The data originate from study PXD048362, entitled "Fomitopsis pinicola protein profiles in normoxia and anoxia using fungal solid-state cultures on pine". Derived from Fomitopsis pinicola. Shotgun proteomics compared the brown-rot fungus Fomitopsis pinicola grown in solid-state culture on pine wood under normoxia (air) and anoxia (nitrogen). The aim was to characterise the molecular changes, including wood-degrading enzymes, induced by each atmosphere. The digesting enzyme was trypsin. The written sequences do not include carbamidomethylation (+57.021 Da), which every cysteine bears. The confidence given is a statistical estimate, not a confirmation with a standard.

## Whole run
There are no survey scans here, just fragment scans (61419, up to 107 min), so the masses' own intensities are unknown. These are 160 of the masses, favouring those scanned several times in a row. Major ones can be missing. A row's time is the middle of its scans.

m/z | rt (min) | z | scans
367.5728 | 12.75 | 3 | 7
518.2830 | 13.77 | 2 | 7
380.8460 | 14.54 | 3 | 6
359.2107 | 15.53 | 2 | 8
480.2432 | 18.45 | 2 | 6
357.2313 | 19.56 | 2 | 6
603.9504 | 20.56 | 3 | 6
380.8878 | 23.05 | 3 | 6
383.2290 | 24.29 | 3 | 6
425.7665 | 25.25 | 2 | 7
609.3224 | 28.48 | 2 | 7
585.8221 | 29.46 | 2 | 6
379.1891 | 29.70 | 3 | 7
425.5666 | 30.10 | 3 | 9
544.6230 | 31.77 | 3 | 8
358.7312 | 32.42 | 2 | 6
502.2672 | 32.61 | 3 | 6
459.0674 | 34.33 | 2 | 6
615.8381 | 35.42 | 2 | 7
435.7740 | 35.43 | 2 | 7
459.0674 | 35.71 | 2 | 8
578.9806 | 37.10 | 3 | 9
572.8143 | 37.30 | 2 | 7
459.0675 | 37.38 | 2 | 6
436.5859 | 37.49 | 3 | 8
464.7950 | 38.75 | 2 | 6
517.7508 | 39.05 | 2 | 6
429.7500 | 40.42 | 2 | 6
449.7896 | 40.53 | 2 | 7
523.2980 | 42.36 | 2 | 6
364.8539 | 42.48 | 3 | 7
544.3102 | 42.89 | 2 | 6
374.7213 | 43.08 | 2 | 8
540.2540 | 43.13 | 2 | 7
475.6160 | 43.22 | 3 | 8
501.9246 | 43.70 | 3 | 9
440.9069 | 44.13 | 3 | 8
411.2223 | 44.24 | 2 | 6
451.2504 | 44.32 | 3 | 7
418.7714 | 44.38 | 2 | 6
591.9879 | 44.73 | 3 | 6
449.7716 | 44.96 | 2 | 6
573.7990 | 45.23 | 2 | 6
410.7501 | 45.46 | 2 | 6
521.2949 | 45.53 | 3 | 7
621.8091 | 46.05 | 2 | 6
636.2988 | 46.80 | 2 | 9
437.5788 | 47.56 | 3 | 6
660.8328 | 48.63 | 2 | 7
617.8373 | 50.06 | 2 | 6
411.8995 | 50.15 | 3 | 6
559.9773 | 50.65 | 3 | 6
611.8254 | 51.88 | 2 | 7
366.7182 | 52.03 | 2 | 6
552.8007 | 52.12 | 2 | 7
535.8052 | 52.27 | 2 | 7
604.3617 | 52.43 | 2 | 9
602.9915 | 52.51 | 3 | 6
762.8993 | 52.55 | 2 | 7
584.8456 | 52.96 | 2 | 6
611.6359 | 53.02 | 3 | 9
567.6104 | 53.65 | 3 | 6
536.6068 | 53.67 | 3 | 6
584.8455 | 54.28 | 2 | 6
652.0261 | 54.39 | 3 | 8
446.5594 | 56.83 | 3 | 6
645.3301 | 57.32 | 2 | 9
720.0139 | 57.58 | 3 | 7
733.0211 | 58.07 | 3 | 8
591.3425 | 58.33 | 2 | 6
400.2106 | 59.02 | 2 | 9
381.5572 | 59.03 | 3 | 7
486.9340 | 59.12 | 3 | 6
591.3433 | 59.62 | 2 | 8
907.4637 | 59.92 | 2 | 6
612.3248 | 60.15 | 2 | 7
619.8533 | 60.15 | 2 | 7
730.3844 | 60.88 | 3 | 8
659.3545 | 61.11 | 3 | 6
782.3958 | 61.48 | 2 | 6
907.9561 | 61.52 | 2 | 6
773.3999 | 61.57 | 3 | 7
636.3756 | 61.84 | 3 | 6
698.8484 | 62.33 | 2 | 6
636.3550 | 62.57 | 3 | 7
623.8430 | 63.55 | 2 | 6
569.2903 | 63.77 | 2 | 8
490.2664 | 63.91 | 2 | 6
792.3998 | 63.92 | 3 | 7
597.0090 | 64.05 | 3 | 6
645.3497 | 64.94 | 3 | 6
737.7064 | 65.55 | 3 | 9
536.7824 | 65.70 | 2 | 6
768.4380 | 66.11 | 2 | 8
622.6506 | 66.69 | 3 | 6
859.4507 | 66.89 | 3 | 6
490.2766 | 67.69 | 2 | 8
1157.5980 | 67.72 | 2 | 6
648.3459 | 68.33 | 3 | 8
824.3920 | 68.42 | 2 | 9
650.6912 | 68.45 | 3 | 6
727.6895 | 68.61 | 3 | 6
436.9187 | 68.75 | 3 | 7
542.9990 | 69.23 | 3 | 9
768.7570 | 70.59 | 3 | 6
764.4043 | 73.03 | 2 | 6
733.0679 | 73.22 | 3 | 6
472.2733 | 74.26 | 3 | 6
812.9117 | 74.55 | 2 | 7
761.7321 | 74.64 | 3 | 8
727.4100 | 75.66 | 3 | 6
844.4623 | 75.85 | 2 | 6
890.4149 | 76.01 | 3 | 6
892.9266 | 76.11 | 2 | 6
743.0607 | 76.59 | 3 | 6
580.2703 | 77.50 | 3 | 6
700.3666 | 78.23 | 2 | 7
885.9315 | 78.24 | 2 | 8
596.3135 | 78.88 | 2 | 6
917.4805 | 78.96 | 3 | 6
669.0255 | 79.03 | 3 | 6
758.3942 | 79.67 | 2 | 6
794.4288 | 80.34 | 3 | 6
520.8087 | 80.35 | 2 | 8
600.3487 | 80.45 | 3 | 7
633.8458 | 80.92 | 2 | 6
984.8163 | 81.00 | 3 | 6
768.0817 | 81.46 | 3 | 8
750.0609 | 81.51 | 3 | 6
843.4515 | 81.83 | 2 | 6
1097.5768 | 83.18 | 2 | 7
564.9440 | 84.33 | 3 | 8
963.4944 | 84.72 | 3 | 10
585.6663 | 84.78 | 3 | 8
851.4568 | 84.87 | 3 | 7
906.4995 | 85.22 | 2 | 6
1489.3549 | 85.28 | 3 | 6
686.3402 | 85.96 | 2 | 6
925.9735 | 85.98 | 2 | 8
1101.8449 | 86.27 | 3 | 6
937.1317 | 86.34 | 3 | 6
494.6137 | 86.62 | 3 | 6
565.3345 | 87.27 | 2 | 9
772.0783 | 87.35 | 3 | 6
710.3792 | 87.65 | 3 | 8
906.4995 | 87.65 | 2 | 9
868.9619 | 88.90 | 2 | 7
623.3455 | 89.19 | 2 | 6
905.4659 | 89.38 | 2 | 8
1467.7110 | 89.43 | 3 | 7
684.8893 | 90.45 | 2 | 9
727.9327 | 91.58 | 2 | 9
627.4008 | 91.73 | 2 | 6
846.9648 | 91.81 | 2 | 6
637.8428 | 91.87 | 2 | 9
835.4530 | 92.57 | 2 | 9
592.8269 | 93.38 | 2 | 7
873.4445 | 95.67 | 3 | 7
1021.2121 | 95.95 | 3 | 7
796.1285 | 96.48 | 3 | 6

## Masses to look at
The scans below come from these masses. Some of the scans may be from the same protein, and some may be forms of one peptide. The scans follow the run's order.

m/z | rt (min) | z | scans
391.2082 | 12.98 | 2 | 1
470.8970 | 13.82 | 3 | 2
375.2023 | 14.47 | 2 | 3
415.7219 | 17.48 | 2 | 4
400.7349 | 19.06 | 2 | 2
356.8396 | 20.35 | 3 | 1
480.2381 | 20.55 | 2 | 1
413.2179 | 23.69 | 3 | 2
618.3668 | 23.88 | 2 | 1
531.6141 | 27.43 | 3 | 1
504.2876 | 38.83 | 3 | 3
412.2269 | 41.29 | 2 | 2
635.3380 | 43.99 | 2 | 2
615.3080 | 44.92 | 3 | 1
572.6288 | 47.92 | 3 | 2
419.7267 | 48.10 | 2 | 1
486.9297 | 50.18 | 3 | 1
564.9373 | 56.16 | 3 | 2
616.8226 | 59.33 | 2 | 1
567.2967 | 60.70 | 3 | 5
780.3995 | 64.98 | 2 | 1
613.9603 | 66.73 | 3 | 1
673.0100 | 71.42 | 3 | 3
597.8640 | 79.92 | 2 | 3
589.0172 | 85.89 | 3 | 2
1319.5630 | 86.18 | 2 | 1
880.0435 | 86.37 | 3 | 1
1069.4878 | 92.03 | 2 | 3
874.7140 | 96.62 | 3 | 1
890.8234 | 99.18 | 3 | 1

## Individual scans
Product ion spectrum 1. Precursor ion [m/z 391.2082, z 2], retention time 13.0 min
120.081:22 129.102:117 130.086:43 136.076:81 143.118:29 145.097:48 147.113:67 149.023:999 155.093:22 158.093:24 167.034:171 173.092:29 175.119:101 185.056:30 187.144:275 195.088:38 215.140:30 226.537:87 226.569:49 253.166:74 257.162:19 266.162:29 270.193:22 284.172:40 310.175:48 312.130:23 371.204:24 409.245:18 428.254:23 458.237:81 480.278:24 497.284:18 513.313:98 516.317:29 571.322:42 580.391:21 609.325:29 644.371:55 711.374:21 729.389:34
Potential peptides: {"ATEAVYK": "90%"}
Annotated peaks:
129.102: y1-H2O
130.086: y1-NH3
136.076: imm(Y)
145.097: a2
147.113: y1
173.092: b2
310.175: y2
409.245: y3
480.278: y4
609.325: y5

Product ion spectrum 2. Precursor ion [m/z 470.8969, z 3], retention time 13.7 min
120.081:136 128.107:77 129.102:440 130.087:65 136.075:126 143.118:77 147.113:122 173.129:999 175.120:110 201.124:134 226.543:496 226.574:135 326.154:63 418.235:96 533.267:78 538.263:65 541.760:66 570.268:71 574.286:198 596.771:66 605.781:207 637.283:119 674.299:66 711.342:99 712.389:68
Potential peptides: {"SIAGSFHHPESNK": "99%"}
Annotated peaks:
120.081: imm(F)
129.102: y1-H2O
130.087: y1-NH3
147.113: y1
173.129: a2
201.124: b2
541.760: y9++
570.268: y10++
574.286: y5
596.771: y11-H2O++
605.781: y11++
711.342: y6

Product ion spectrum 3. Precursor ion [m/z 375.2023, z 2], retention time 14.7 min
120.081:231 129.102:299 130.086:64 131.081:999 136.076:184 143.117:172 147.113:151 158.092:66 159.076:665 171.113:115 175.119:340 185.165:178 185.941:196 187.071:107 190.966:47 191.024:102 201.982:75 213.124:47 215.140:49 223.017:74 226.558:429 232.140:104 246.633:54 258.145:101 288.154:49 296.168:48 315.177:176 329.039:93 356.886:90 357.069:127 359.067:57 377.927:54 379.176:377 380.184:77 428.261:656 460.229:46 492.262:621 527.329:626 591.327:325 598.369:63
Potential peptides: {"SAVLM(ox)GR": "80%", "something unlisted": "20%"}
Annotated peaks:
131.081: a2
143.117: internal AV-CO
158.092: y1-NH3
159.076: b2
171.113: internal AV
175.119: y1
232.140: y2
246.633: y4++
258.145: b3
296.168: y5++
315.177: y3-CH4SO
379.176: y3
428.261: y4-CH4SO
492.262: y4
527.329: y5-CH4SO
591.327: y5
598.369: y6-CH4SO

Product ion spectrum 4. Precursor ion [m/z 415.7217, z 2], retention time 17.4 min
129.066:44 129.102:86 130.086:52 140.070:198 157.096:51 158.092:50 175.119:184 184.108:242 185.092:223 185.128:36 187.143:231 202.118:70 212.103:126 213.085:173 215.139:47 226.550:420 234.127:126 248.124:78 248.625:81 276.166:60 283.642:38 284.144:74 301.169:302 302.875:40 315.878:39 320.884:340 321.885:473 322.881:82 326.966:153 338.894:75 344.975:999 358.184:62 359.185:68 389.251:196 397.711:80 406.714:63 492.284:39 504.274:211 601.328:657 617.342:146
Potential peptides: {"QTPDLTR": "99%"}
Annotated peaks:
158.092: y1-NH3
175.119: y1
202.118: a2
212.103: b2-H2O
213.085: b2-NH3
276.166: y2
301.169: y5++
389.251: y3
406.714: precursor-H2O++
504.274: y4
601.328: y5

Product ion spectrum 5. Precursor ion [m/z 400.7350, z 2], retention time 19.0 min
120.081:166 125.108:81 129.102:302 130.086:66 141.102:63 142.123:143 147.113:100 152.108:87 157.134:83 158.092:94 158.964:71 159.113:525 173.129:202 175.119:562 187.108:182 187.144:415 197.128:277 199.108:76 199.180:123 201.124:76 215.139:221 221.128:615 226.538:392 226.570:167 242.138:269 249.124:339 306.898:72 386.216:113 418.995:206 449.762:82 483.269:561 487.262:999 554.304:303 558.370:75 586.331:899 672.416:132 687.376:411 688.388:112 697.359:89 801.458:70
Potential peptides: {"LTVSGPAR": "75%", "something unlisted": "25%"}
Annotated peaks:
158.092: y1-NH3
175.119: y1
187.144: a2
197.128: b2-H2O
215.139: b2
487.262: y5
586.331: y6
687.376: y7

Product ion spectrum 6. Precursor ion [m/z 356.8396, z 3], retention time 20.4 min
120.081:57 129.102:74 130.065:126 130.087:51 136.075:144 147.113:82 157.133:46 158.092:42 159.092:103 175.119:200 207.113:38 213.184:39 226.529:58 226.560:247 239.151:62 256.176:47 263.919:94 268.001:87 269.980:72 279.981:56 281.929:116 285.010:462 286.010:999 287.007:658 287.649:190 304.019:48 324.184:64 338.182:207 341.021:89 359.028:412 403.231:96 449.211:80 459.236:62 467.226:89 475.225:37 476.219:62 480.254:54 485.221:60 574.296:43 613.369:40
Potential peptides: {"VRCWEYR": "90%"}
Annotated peaks:
120.081: b2-NH3++
136.075: imm(Y)
158.092: y1-NH3
159.092: imm(W)
175.119: y1
239.151: b2-NH3
256.176: b2
338.182: y2
449.211: y3-H2O
467.226: y3
476.219: y6-H2O++
485.221: y6++

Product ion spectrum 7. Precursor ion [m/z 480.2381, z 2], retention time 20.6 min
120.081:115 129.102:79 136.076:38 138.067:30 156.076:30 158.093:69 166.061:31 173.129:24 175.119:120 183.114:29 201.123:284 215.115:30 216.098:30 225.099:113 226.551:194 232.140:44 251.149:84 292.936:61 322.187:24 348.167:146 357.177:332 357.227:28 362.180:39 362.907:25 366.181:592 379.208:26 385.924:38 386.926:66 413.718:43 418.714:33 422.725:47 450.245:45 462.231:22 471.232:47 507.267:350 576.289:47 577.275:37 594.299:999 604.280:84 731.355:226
Potential peptides: {"DLHSGAFGR": "99%"}
Annotated peaks:
120.081: imm(F)
158.093: y1-NH3
175.119: y1
201.123: a2
215.115: y2-NH3
216.098: internal SGA
225.099: internal HS
232.140: y2
251.149: internal LH
348.167: b3-H2O
357.177: y7-H2O++
362.180: y3-NH3
379.208: y3
413.718: y8-H2O++
422.725: y8++
450.245: y4
471.232: precursor-H2O++
507.267: y5
576.289: y6-H2O
577.275: y6-NH3
594.299: y6
731.355: y7

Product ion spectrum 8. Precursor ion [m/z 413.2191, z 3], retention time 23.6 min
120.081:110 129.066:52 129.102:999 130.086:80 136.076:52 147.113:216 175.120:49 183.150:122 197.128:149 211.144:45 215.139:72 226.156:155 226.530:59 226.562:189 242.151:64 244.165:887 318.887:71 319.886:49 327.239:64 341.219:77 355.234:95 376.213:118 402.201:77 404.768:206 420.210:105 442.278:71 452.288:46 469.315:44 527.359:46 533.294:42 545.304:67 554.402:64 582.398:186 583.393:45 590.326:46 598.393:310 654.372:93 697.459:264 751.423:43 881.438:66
Potential peptides: {"LDKSNFIEGSK": "90%"}
Annotated peaks:
120.081: imm(F)
129.102: y1-H2O
130.086: y1-NH3
147.113: y1
402.201: y4-H2O
420.210: y4
533.294: y5
881.438: y8

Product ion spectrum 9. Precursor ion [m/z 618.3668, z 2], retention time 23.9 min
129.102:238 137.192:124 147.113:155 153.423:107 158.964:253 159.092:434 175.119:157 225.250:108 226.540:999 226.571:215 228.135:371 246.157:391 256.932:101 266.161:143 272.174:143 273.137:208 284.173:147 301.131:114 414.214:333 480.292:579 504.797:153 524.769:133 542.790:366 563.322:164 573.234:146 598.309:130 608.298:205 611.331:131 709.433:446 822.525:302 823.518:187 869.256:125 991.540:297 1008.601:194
Potential peptides: {"INWITKPVHK": "99%"}
Annotated peaks:
129.102: y1-H2O
147.113: y1
159.092: imm(W)
228.135: b2
266.161: y2-H2O
284.173: y2
414.214: b3
480.292: y4
504.797: y8++
709.433: y6
822.525: y7
1008.601: y8

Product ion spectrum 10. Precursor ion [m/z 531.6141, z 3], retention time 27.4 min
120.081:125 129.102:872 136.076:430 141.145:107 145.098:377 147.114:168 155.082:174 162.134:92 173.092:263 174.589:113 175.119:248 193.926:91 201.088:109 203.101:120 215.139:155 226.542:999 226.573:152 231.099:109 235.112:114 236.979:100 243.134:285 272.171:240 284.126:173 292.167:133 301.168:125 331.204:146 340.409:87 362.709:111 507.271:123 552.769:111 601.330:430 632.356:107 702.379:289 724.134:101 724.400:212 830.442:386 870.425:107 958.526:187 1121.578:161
Against scan 4, the neutral mass is about 762.39 Da heavier. The peaks in common include scan 4's y1, y5 and y5++.
Potential peptides: {"ATEAVYKQTPDLTR": "99%"}
Annotated peaks:
136.076: imm(Y)
145.098: a2
155.082: b2-H2O
173.092: b2
175.119: y1
201.088: internal EA
203.101: internal TE-CO
215.139: internal LT
231.099: internal TE
284.126: b3-H2O
292.167: y5-H2O++
301.168: y5++
601.330: y5
702.379: y6
830.442: y7
958.526: y8
1121.578: y9

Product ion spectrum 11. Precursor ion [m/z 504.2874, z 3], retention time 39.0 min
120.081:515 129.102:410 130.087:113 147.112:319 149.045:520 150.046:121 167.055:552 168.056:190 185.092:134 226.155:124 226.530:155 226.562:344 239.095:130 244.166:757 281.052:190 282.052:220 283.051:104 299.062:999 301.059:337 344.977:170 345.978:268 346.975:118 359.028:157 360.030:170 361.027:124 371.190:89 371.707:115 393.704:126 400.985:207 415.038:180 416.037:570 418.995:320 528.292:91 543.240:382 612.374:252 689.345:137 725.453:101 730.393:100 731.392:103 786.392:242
Potential peptides: {"LKEAVAIPSVSGDPK": "90%"}
Annotated peaks:
129.102: y1-H2O
130.087: y1-NH3
147.112: y1
226.155: y2-H2O
244.166: y2
393.704: y8++
612.374: b6
689.345: y7
725.453: b7
786.392: y8

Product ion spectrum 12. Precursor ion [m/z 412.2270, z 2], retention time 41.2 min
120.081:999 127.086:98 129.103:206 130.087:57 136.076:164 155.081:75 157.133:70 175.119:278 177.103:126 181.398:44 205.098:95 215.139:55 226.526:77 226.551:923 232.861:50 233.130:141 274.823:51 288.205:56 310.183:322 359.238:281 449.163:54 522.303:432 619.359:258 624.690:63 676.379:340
Potential peptides: {"FGPYAIR": "99%"}
Annotated peaks:
120.081: imm(F)
127.086: internal GP-CO
136.076: imm(Y)
155.081: internal GP
175.119: y1
177.103: a2
205.098: b2
288.205: y2
310.183: y5++
359.238: y3
522.303: y4
619.359: y5
676.379: y6

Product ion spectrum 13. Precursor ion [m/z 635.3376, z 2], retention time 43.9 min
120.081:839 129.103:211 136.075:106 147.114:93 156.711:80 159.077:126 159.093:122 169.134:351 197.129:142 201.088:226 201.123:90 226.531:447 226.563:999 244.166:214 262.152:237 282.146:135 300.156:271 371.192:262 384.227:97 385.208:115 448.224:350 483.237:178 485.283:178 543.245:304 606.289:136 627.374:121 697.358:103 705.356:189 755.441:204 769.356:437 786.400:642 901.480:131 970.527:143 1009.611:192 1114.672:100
Against scan 11, this peptide measures about 241.18 Da lighter. Recurring here: scan 11's y1, y2 and y8. Moved by the same mass: that scan's b6 to 371.192 (b4 here).
Potential peptides: {"EAVAIPSVSGDPK": "99%"}
Annotated peaks:
129.103: y1-H2O
147.114: y1
201.088: b2
244.166: y2
282.146: b3-H2O
300.156: b3
371.192: b4
543.245: internal PSVSGD
786.400: y8
970.527: y10

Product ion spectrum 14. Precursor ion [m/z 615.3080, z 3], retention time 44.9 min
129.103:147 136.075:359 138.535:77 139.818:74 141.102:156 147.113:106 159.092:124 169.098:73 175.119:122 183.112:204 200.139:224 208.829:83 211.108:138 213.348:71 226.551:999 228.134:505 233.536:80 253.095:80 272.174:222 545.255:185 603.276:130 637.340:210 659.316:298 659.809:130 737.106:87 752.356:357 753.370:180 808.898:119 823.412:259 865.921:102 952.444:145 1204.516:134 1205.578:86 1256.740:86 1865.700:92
Potential peptides: {"LNIWLDHEADGNKYR": "99%"}
Annotated peaks:
136.075: imm(Y)
159.092: imm(W)
175.119: y1
200.139: a2
211.108: b2-NH3
228.134: b2
253.095: internal DH
545.255: y9++
637.340: y5
659.316: y11++
752.356: y6
808.898: y13++
823.412: y7
865.921: y14++
952.444: y8
1204.516: y10

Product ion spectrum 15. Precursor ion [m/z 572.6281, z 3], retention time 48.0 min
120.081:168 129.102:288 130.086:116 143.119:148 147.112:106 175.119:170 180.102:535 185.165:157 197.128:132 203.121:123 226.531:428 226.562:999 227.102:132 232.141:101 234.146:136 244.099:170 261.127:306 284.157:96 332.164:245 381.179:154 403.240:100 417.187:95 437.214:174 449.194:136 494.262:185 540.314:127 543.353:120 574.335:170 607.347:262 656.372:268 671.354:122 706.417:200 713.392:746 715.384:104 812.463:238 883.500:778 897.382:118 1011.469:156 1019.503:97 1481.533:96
Potential peptides: {"AVHEPM(ox)TDLVILM(ox)SK": "99%"}
Annotated peaks:
129.102: y1-H2O
130.086: y1-NH3
143.119: a2
147.112: y1
234.146: y2
381.179: y3
437.214: b4
449.194: b8++
494.262: y4
543.353: y5-CH4SO
607.347: y5
706.417: y6
897.382: b8
Probable co-eluting peptide: LM(ox)AVGPVVEGR, charge 2, m/z 572.31; its peaks: y1 175.119, y2 232.141, b2 261.127, b3 332.164, y6 656.372, y7 713.392, y8 812.463, y9 883.500

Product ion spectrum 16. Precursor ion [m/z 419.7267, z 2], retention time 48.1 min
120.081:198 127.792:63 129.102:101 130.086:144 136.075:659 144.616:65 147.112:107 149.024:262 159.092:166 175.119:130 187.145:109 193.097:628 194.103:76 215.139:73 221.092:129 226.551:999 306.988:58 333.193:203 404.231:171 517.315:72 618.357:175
Potential peptides: {"GYTLAWK": "99%"}
Annotated peaks:
129.102: y1-H2O
130.086: y1-NH3
136.075: imm(Y)
147.112: y1
159.092: imm(W)
187.145: internal TL-CO
193.097: a2
194.103: a2 isotope
215.139: internal TL
221.092: b2
333.193: y2
404.231: y3
517.315: y4
618.357: y5

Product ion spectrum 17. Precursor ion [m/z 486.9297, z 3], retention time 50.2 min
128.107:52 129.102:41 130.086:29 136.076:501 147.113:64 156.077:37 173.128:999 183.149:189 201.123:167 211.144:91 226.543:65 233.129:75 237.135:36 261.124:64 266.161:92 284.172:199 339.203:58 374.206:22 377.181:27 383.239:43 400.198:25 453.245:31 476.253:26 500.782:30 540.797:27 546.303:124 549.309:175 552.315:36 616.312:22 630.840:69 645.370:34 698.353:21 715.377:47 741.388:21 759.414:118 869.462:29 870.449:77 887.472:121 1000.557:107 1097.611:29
Potential peptides: no peptide assigned

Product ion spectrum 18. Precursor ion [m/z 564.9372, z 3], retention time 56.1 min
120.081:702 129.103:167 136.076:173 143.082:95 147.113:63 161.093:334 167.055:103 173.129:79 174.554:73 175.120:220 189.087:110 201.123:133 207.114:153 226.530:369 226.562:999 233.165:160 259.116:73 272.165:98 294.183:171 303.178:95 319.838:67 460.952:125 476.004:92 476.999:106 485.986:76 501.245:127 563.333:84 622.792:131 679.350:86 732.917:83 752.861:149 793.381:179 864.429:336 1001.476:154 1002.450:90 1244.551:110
Potential peptides: {"TSFIDQHADDFIQR": "99%"}
Annotated peaks:
120.081: imm(F)
161.093: a2
175.120: y1
189.087: b2
303.178: y2
501.245: y8++
563.333: y4
622.792: y10++
752.861: y12++
793.381: y6
864.429: y7
1001.476: y8
1244.551: y10

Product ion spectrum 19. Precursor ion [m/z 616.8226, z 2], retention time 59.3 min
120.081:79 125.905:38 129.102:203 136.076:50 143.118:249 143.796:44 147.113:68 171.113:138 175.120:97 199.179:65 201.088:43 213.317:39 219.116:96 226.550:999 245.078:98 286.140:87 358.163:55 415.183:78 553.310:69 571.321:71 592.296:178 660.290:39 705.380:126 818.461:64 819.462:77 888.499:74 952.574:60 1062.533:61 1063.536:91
Potential peptides: {"GLDELISSEAAK": "99%"}
Annotated peaks:
129.102: y1-H2O
143.118: a2
147.113: y1
171.113: b2
286.140: b3
358.163: internal LDE
415.183: b4
592.296: y6
705.380: y7
818.461: y8
1062.533: y10

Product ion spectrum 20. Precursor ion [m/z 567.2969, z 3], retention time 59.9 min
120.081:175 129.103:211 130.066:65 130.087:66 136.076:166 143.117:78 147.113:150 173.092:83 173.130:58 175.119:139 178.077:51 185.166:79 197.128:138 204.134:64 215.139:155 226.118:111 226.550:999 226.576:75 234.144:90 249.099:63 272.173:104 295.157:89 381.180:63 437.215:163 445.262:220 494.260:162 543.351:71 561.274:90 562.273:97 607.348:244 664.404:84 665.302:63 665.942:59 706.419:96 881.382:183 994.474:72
Relative to scan 15, this peptide measures about 15.99 Da lighter. The peaks in common include scan 15's b4, y1, y2, y3, y4, y5 and y6. Shifted by that mass: that scan's b8 to 881.382.
Potential peptides: {"AVHEPMTDLVILM(ox)SK": "99%"}
Annotated peaks:
129.103: y1-H2O
130.087: y1-NH3
143.117: a2
147.113: y1
234.144: y2
381.180: y3
437.215: b4
494.260: y4
543.351: y5-CH4SO
607.348: y5
665.302: b6
706.419: y6
881.382: b8
994.474: b9

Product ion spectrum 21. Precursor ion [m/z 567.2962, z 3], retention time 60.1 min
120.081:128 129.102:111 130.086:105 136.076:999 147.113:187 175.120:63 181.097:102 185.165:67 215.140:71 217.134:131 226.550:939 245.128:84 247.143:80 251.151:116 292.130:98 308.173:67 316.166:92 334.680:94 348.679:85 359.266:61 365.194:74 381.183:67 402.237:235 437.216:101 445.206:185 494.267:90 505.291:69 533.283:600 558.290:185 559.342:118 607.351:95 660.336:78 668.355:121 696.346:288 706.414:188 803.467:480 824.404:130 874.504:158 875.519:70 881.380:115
Same precursor as scan 20 and at about the same time. Shared peaks include scan 20's b4, b8, y1, y3, y4, y5 and y6.
Potential peptides: {"AVHEPMTDLVILM(ox)SK": "90%"}
Annotated peaks:
129.102: y1-H2O
130.086: y1-NH3
147.113: y1
308.173: b3
381.183: y3
437.216: b4
494.267: y4
607.351: y5
706.414: y6
881.380: b8
Probable co-eluting peptide: IHGGPAYQAPFAELVK, charge 3, m/z 566.64; its peaks: b2 251.151, y3 359.266, b4 365.194, b6 533.283, b7 696.346, y7 803.467, b8 824.404, y8 874.504

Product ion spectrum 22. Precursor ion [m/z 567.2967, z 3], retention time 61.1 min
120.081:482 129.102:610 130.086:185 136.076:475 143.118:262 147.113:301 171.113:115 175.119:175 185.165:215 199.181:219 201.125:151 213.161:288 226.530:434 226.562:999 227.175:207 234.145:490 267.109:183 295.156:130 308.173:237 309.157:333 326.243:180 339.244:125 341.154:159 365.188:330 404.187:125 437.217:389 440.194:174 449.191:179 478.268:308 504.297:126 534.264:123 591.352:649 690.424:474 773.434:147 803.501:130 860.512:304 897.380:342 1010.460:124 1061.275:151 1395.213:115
Same precursor as scan 20. A modification may sit on another residue here, which would move the fragments between the two sites. The peaks in common include that scan's b4, y1 and y2.
Potential peptides: {"AVHEPM(ox)TDLVILMSK": "99%"}
Annotated peaks:
129.102: y1-H2O
130.086: y1-NH3
143.118: a2
147.113: y1
171.113: b2
185.165: internal LV-CO
199.181: internal IL-CO
213.161: internal LV
227.175: internal IL
234.145: y2
267.109: internal HE
308.173: b3
326.243: internal LVI
341.154: b6++
365.188: y3
437.217: b4
440.194: b8-H2O++
449.191: b8++
478.268: y4
534.264: b5
591.352: y5
690.424: y6
803.501: y7
897.380: b8
1010.460: b9

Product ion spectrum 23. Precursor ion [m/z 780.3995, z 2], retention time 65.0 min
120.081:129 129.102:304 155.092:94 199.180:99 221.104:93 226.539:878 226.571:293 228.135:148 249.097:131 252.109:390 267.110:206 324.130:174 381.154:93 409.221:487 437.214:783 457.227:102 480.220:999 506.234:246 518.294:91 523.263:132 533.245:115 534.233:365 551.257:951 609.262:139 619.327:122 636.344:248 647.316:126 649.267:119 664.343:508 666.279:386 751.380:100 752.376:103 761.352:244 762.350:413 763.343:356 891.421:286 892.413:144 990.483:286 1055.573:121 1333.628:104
Potential peptides: {"LLDDIVGNSDTIER": "90%"}
Annotated peaks:
199.180: a2
437.214: y8-H2O++
457.227: b4
518.294: y4
891.421: y8
990.483: y9
1333.628: y12

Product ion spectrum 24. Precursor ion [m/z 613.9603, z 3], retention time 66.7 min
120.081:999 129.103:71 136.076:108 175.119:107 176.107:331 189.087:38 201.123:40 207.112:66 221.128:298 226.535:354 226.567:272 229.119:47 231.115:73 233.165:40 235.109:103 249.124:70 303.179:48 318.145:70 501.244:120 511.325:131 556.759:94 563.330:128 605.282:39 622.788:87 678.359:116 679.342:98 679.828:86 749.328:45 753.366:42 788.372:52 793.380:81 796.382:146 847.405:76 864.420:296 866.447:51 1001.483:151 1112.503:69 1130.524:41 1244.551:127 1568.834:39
Against scan 18, the neutral mass is about 147.07 Da heavier. Shared peaks include scan 18's y1, y2, y4, y6, y7, y8, y8++ and y10++.
Potential peptides: {"FTSFIDQHADDFIQR": "99%"}
Annotated peaks:
120.081: imm(F)
175.119: y1
189.087: internal TS
201.123: internal ID-CO
207.112: internal SF-CO
221.128: a2
229.119: internal ID
231.115: b2-H2O
235.109: internal SF
249.124: b2
303.179: y2
318.145: b3-H2O
501.244: y8++
556.759: y9-NH3++
563.330: y4
622.788: y10++
678.359: y5
793.380: y6
796.382: y13++
847.405: y7-NH3
864.420: y7
1001.483: y8

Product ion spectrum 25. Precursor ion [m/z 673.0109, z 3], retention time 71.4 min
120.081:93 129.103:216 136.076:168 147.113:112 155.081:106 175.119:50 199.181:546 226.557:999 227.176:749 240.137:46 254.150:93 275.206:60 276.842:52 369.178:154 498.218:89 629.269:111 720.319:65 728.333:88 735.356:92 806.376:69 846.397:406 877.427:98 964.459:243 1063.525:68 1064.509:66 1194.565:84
Potential peptides: {"ILVPGVDEMVSAASDEEKK": "99%"}
Annotated peaks:
129.103: y1-H2O
147.113: y1
155.081: internal PG
199.181: a2
227.176: b2
254.150: internal VPG
275.206: y2
369.178: internal PGVD
498.218: internal PGVDE
735.356: y6
846.397: y16++
877.427: y8
964.459: y9
1063.525: y10
1194.565: y11

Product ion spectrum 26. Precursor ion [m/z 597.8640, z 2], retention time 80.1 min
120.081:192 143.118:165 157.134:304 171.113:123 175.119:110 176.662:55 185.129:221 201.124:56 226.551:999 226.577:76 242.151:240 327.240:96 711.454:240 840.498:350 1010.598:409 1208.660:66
Potential peptides: {"ALGLELPVNLR": "99%"}
Annotated peaks:
143.118: internal LG-CO
157.134: a2
171.113: internal LG
175.119: y1
185.129: b2
242.151: b3
711.454: y6
840.498: y7
1010.598: y9

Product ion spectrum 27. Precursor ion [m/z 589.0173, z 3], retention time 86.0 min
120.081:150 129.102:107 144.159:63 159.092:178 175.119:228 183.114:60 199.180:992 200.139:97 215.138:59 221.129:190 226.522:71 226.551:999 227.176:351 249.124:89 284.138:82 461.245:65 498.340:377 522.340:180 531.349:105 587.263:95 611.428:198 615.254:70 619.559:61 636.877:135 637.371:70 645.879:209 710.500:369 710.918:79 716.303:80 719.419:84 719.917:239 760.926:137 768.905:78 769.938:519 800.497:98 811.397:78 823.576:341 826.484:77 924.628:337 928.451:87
Potential peptides: {"IITFGGDHTIVLPILR": "99%"}
Annotated peaks:
120.081: imm(F)
175.119: y1
199.180: a2
215.138: internal IT
221.129: internal TF-CO
227.176: b2
249.124: internal TF
498.340: y4
522.340: y9-H2O++
531.349: y9++
611.428: y5
636.877: y12-H2O++
637.371: y12-NH3++
645.879: y12++
710.500: y6
719.419: y13++
760.926: y14-H2O++
769.938: y14++
823.576: y7
826.484: y15++
924.628: y8

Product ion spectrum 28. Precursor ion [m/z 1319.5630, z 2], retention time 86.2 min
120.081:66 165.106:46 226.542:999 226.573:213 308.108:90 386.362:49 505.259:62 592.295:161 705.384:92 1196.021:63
Potential peptides: {"FCFEGM(ox)EESGSEGLDELISSEAAK": "60%", "something unlisted": "40%"}
Annotated peaks:
120.081: imm(F)
308.108: b2
505.259: y5
592.295: y6
705.384: y7

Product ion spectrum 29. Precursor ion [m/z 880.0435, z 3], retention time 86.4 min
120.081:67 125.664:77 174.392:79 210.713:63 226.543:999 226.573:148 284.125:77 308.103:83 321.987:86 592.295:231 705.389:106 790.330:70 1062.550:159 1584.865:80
Compared with scan 19, the neutral mass is about 1405.48 Da heavier. The peaks in common include that scan's y6, y7 and y10.
Potential peptides: {"FCFEGM(ox)EESGSEGLDELISSEAAK": "60%", "something unlisted": "40%"}
Annotated peaks:
120.081: imm(F)
308.103: b2
592.295: y6
705.389: y7
1062.550: y10

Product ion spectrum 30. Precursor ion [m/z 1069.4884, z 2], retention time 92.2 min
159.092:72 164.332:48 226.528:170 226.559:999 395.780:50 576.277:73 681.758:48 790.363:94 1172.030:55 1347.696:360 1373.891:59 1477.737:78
Potential peptides: {"SDGWDTEPFTLVVDNETGR": "60%", "something unlisted": "40%"}
Annotated peaks:
159.092: imm(W)
576.277: y5
790.363: y7
1347.696: y12

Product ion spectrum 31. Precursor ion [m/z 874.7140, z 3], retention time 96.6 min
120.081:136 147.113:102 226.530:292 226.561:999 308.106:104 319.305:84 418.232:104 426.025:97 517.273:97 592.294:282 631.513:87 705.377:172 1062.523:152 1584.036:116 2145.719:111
Compared with scan 19, this peptide measures about 1389.49 Da heavier. Recurring here: that scan's y1, y6, y7 and y10.
Potential peptides: {"FCFEGMEESGSEGLDELISSEAAK": "90%"}
Annotated peaks:
120.081: imm(F)
147.113: y1
308.106: b2
418.232: y4
592.294: y6
705.377: y7
1062.523: y10

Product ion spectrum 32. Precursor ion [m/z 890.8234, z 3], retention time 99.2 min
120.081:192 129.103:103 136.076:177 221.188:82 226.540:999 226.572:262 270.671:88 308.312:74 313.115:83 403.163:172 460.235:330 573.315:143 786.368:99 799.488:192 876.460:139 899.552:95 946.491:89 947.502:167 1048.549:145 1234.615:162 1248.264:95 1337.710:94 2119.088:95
Potential peptides: {"EGGSIPVTLTFAESLGVNVLLLPMGR": "60%", "something unlisted": "40%"}
Annotated peaks:
120.081: imm(F)
313.115: b4-H2O
460.235: y4
573.315: y5
799.488: y7

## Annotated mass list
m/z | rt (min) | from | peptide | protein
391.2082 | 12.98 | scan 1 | ATEAVYK | Peptidase M20 dimerisation domain-containing protein (S8EL29)
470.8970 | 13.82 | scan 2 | SIAGSFHHPESNK | Uncharacterized protein (S8EDQ6)
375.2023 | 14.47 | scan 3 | SAVLM(ox)GR (uncertain) | Peptidase M20 dimerisation domain-containing protein (S8EL29), if the peptide is right
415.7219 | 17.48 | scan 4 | QTPDLTR | Peptidase M20 dimerisation domain-containing protein (S8EL29)
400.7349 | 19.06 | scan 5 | LTVSGPAR (uncertain) | Peptidase M20 dimerisation domain-containing protein (S8EL29), if the peptide is right
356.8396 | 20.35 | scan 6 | VRCWEYR | Ribosomal protein L15 (S8G1W8)
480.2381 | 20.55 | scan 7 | DLHSGAFGR | Peptidase M20 dimerisation domain-containing protein (S8EL29)
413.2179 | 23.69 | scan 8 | LDKSNFIEGSK | Peptidase M20 dimerisation domain-containing protein (S8EL29)
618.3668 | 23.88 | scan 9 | INWITKPVHK | Ribosomal protein L15 (S8G1W8)
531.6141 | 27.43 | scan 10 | ATEAVYKQTPDLTR | Peptidase M20 dimerisation domain-containing protein (S8EL29)
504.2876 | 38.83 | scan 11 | LKEAVAIPSVSGDPK | Peptidase M20 dimerisation domain-containing protein (S8EL29)
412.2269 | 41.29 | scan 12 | FGPYAIR | Arginase/deacetylase (A0A165UIU3)
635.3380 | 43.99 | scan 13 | EAVAIPSVSGDPK | Peptidase M20 dimerisation domain-containing protein (S8EL29)
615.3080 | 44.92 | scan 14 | LNIWLDHEADGNKYR | Uncharacterized protein (S8EDQ6)
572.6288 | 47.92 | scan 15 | AVHEPM(ox)TDLVILM(ox)SK | Peptidase M20 dimerisation domain-containing protein (S8EL29)
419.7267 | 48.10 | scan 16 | GYTLAWK | Arginase/deacetylase (A0A165UIU3)
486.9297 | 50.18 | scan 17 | unknown | -
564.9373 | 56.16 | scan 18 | TSFIDQHADDFIQR | Peptidase M20 dimerisation domain-containing protein (S8EL29)
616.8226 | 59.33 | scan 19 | GLDELISSEAAK | Peptidase M20 dimerisation domain-containing protein (S8EL29)
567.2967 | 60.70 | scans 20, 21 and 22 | AVHEPM(ox)TDLVILMSK | Peptidase M20 dimerisation domain-containing protein (S8EL29)
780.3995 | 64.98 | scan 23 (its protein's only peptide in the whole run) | LLDDIVGNSDTIER | Replication factor C subunit 4 (S8EA76) (rests on one peptide)
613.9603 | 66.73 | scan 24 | FTSFIDQHADDFIQR | Peptidase M20 dimerisation domain-containing protein (S8EL29)
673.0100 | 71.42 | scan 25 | ILVPGVDEMVSAASDEEKK | Peptidase M20 dimerisation domain-containing protein (S8EL29)
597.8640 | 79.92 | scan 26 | ALGLELPVNLR | Peptidase M20 dimerisation domain-containing protein (S8EL29)
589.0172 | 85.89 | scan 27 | IITFGGDHTIVLPILR | Arginase/deacetylase (A0A165UIU3)
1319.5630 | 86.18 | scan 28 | FCFEGM(ox)EESGSEGLDELISSEAAK (uncertain) | Peptidase M20 dimerisation domain-containing protein (S8EL29), if the peptide is right
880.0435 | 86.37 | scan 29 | FCFEGM(ox)EESGSEGLDELISSEAAK (uncertain) | Peptidase M20 dimerisation domain-containing protein (S8EL29), if the peptide is right
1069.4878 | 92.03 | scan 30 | SDGWDTEPFTLVVDNETGR (uncertain) | Peptidase M20 dimerisation domain-containing protein (S8EL29), if the peptide is right
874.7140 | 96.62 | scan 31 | FCFEGMEESGSEGLDELISSEAAK | Peptidase M20 dimerisation domain-containing protein (S8EL29)
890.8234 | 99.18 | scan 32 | EGGSIPVTLTFAESLGVNVLLLPMGR (uncertain) | Peptidase M20 dimerisation domain-containing protein (S8EL29), if the peptide is right

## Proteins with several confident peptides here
- Scans 1, 4, 7, 8, 10, 11, 13, 15, 18, 19, 20, 21, 22, 24, 25, 26 and 31: 14 peptides of Peptidase M20 dimerisation domain-containing protein (FOMPIDRAFT_1021435, S8EL29, Fomitopsis schrenkii). These scans cover residues 7-36, 150-184, 231-254, 262-280, 405-418 and 456-466 of its 480 residues. Scans 3, 5, 28, 29, 30 and 32 may belong here too.
- Scans 2 and 14: 2 peptides of Uncharacterized protein (FOMPIDRAFT_1023270, S8EDQ6, Fomitopsis schrenkii). These scans cover residues 73-85 and 122-136 of its 253 residues.
- Scans 6 and 9: 2 peptides of Ribosomal protein L15 (FOMPIDRAFT_1021970, S8G1W8, Fomitopsis schrenkii). These scans cover residues 25-31 and 148-157 of its 201 residues.
- Scans 12, 16 and 27: 3 peptides of Arginase/deacetylase (DAEQUDRAFT_720168, A0A165UIU3, Daedalea quercina). These scans cover residues 101-107, 118-124 and 191-206 of its 406 residues.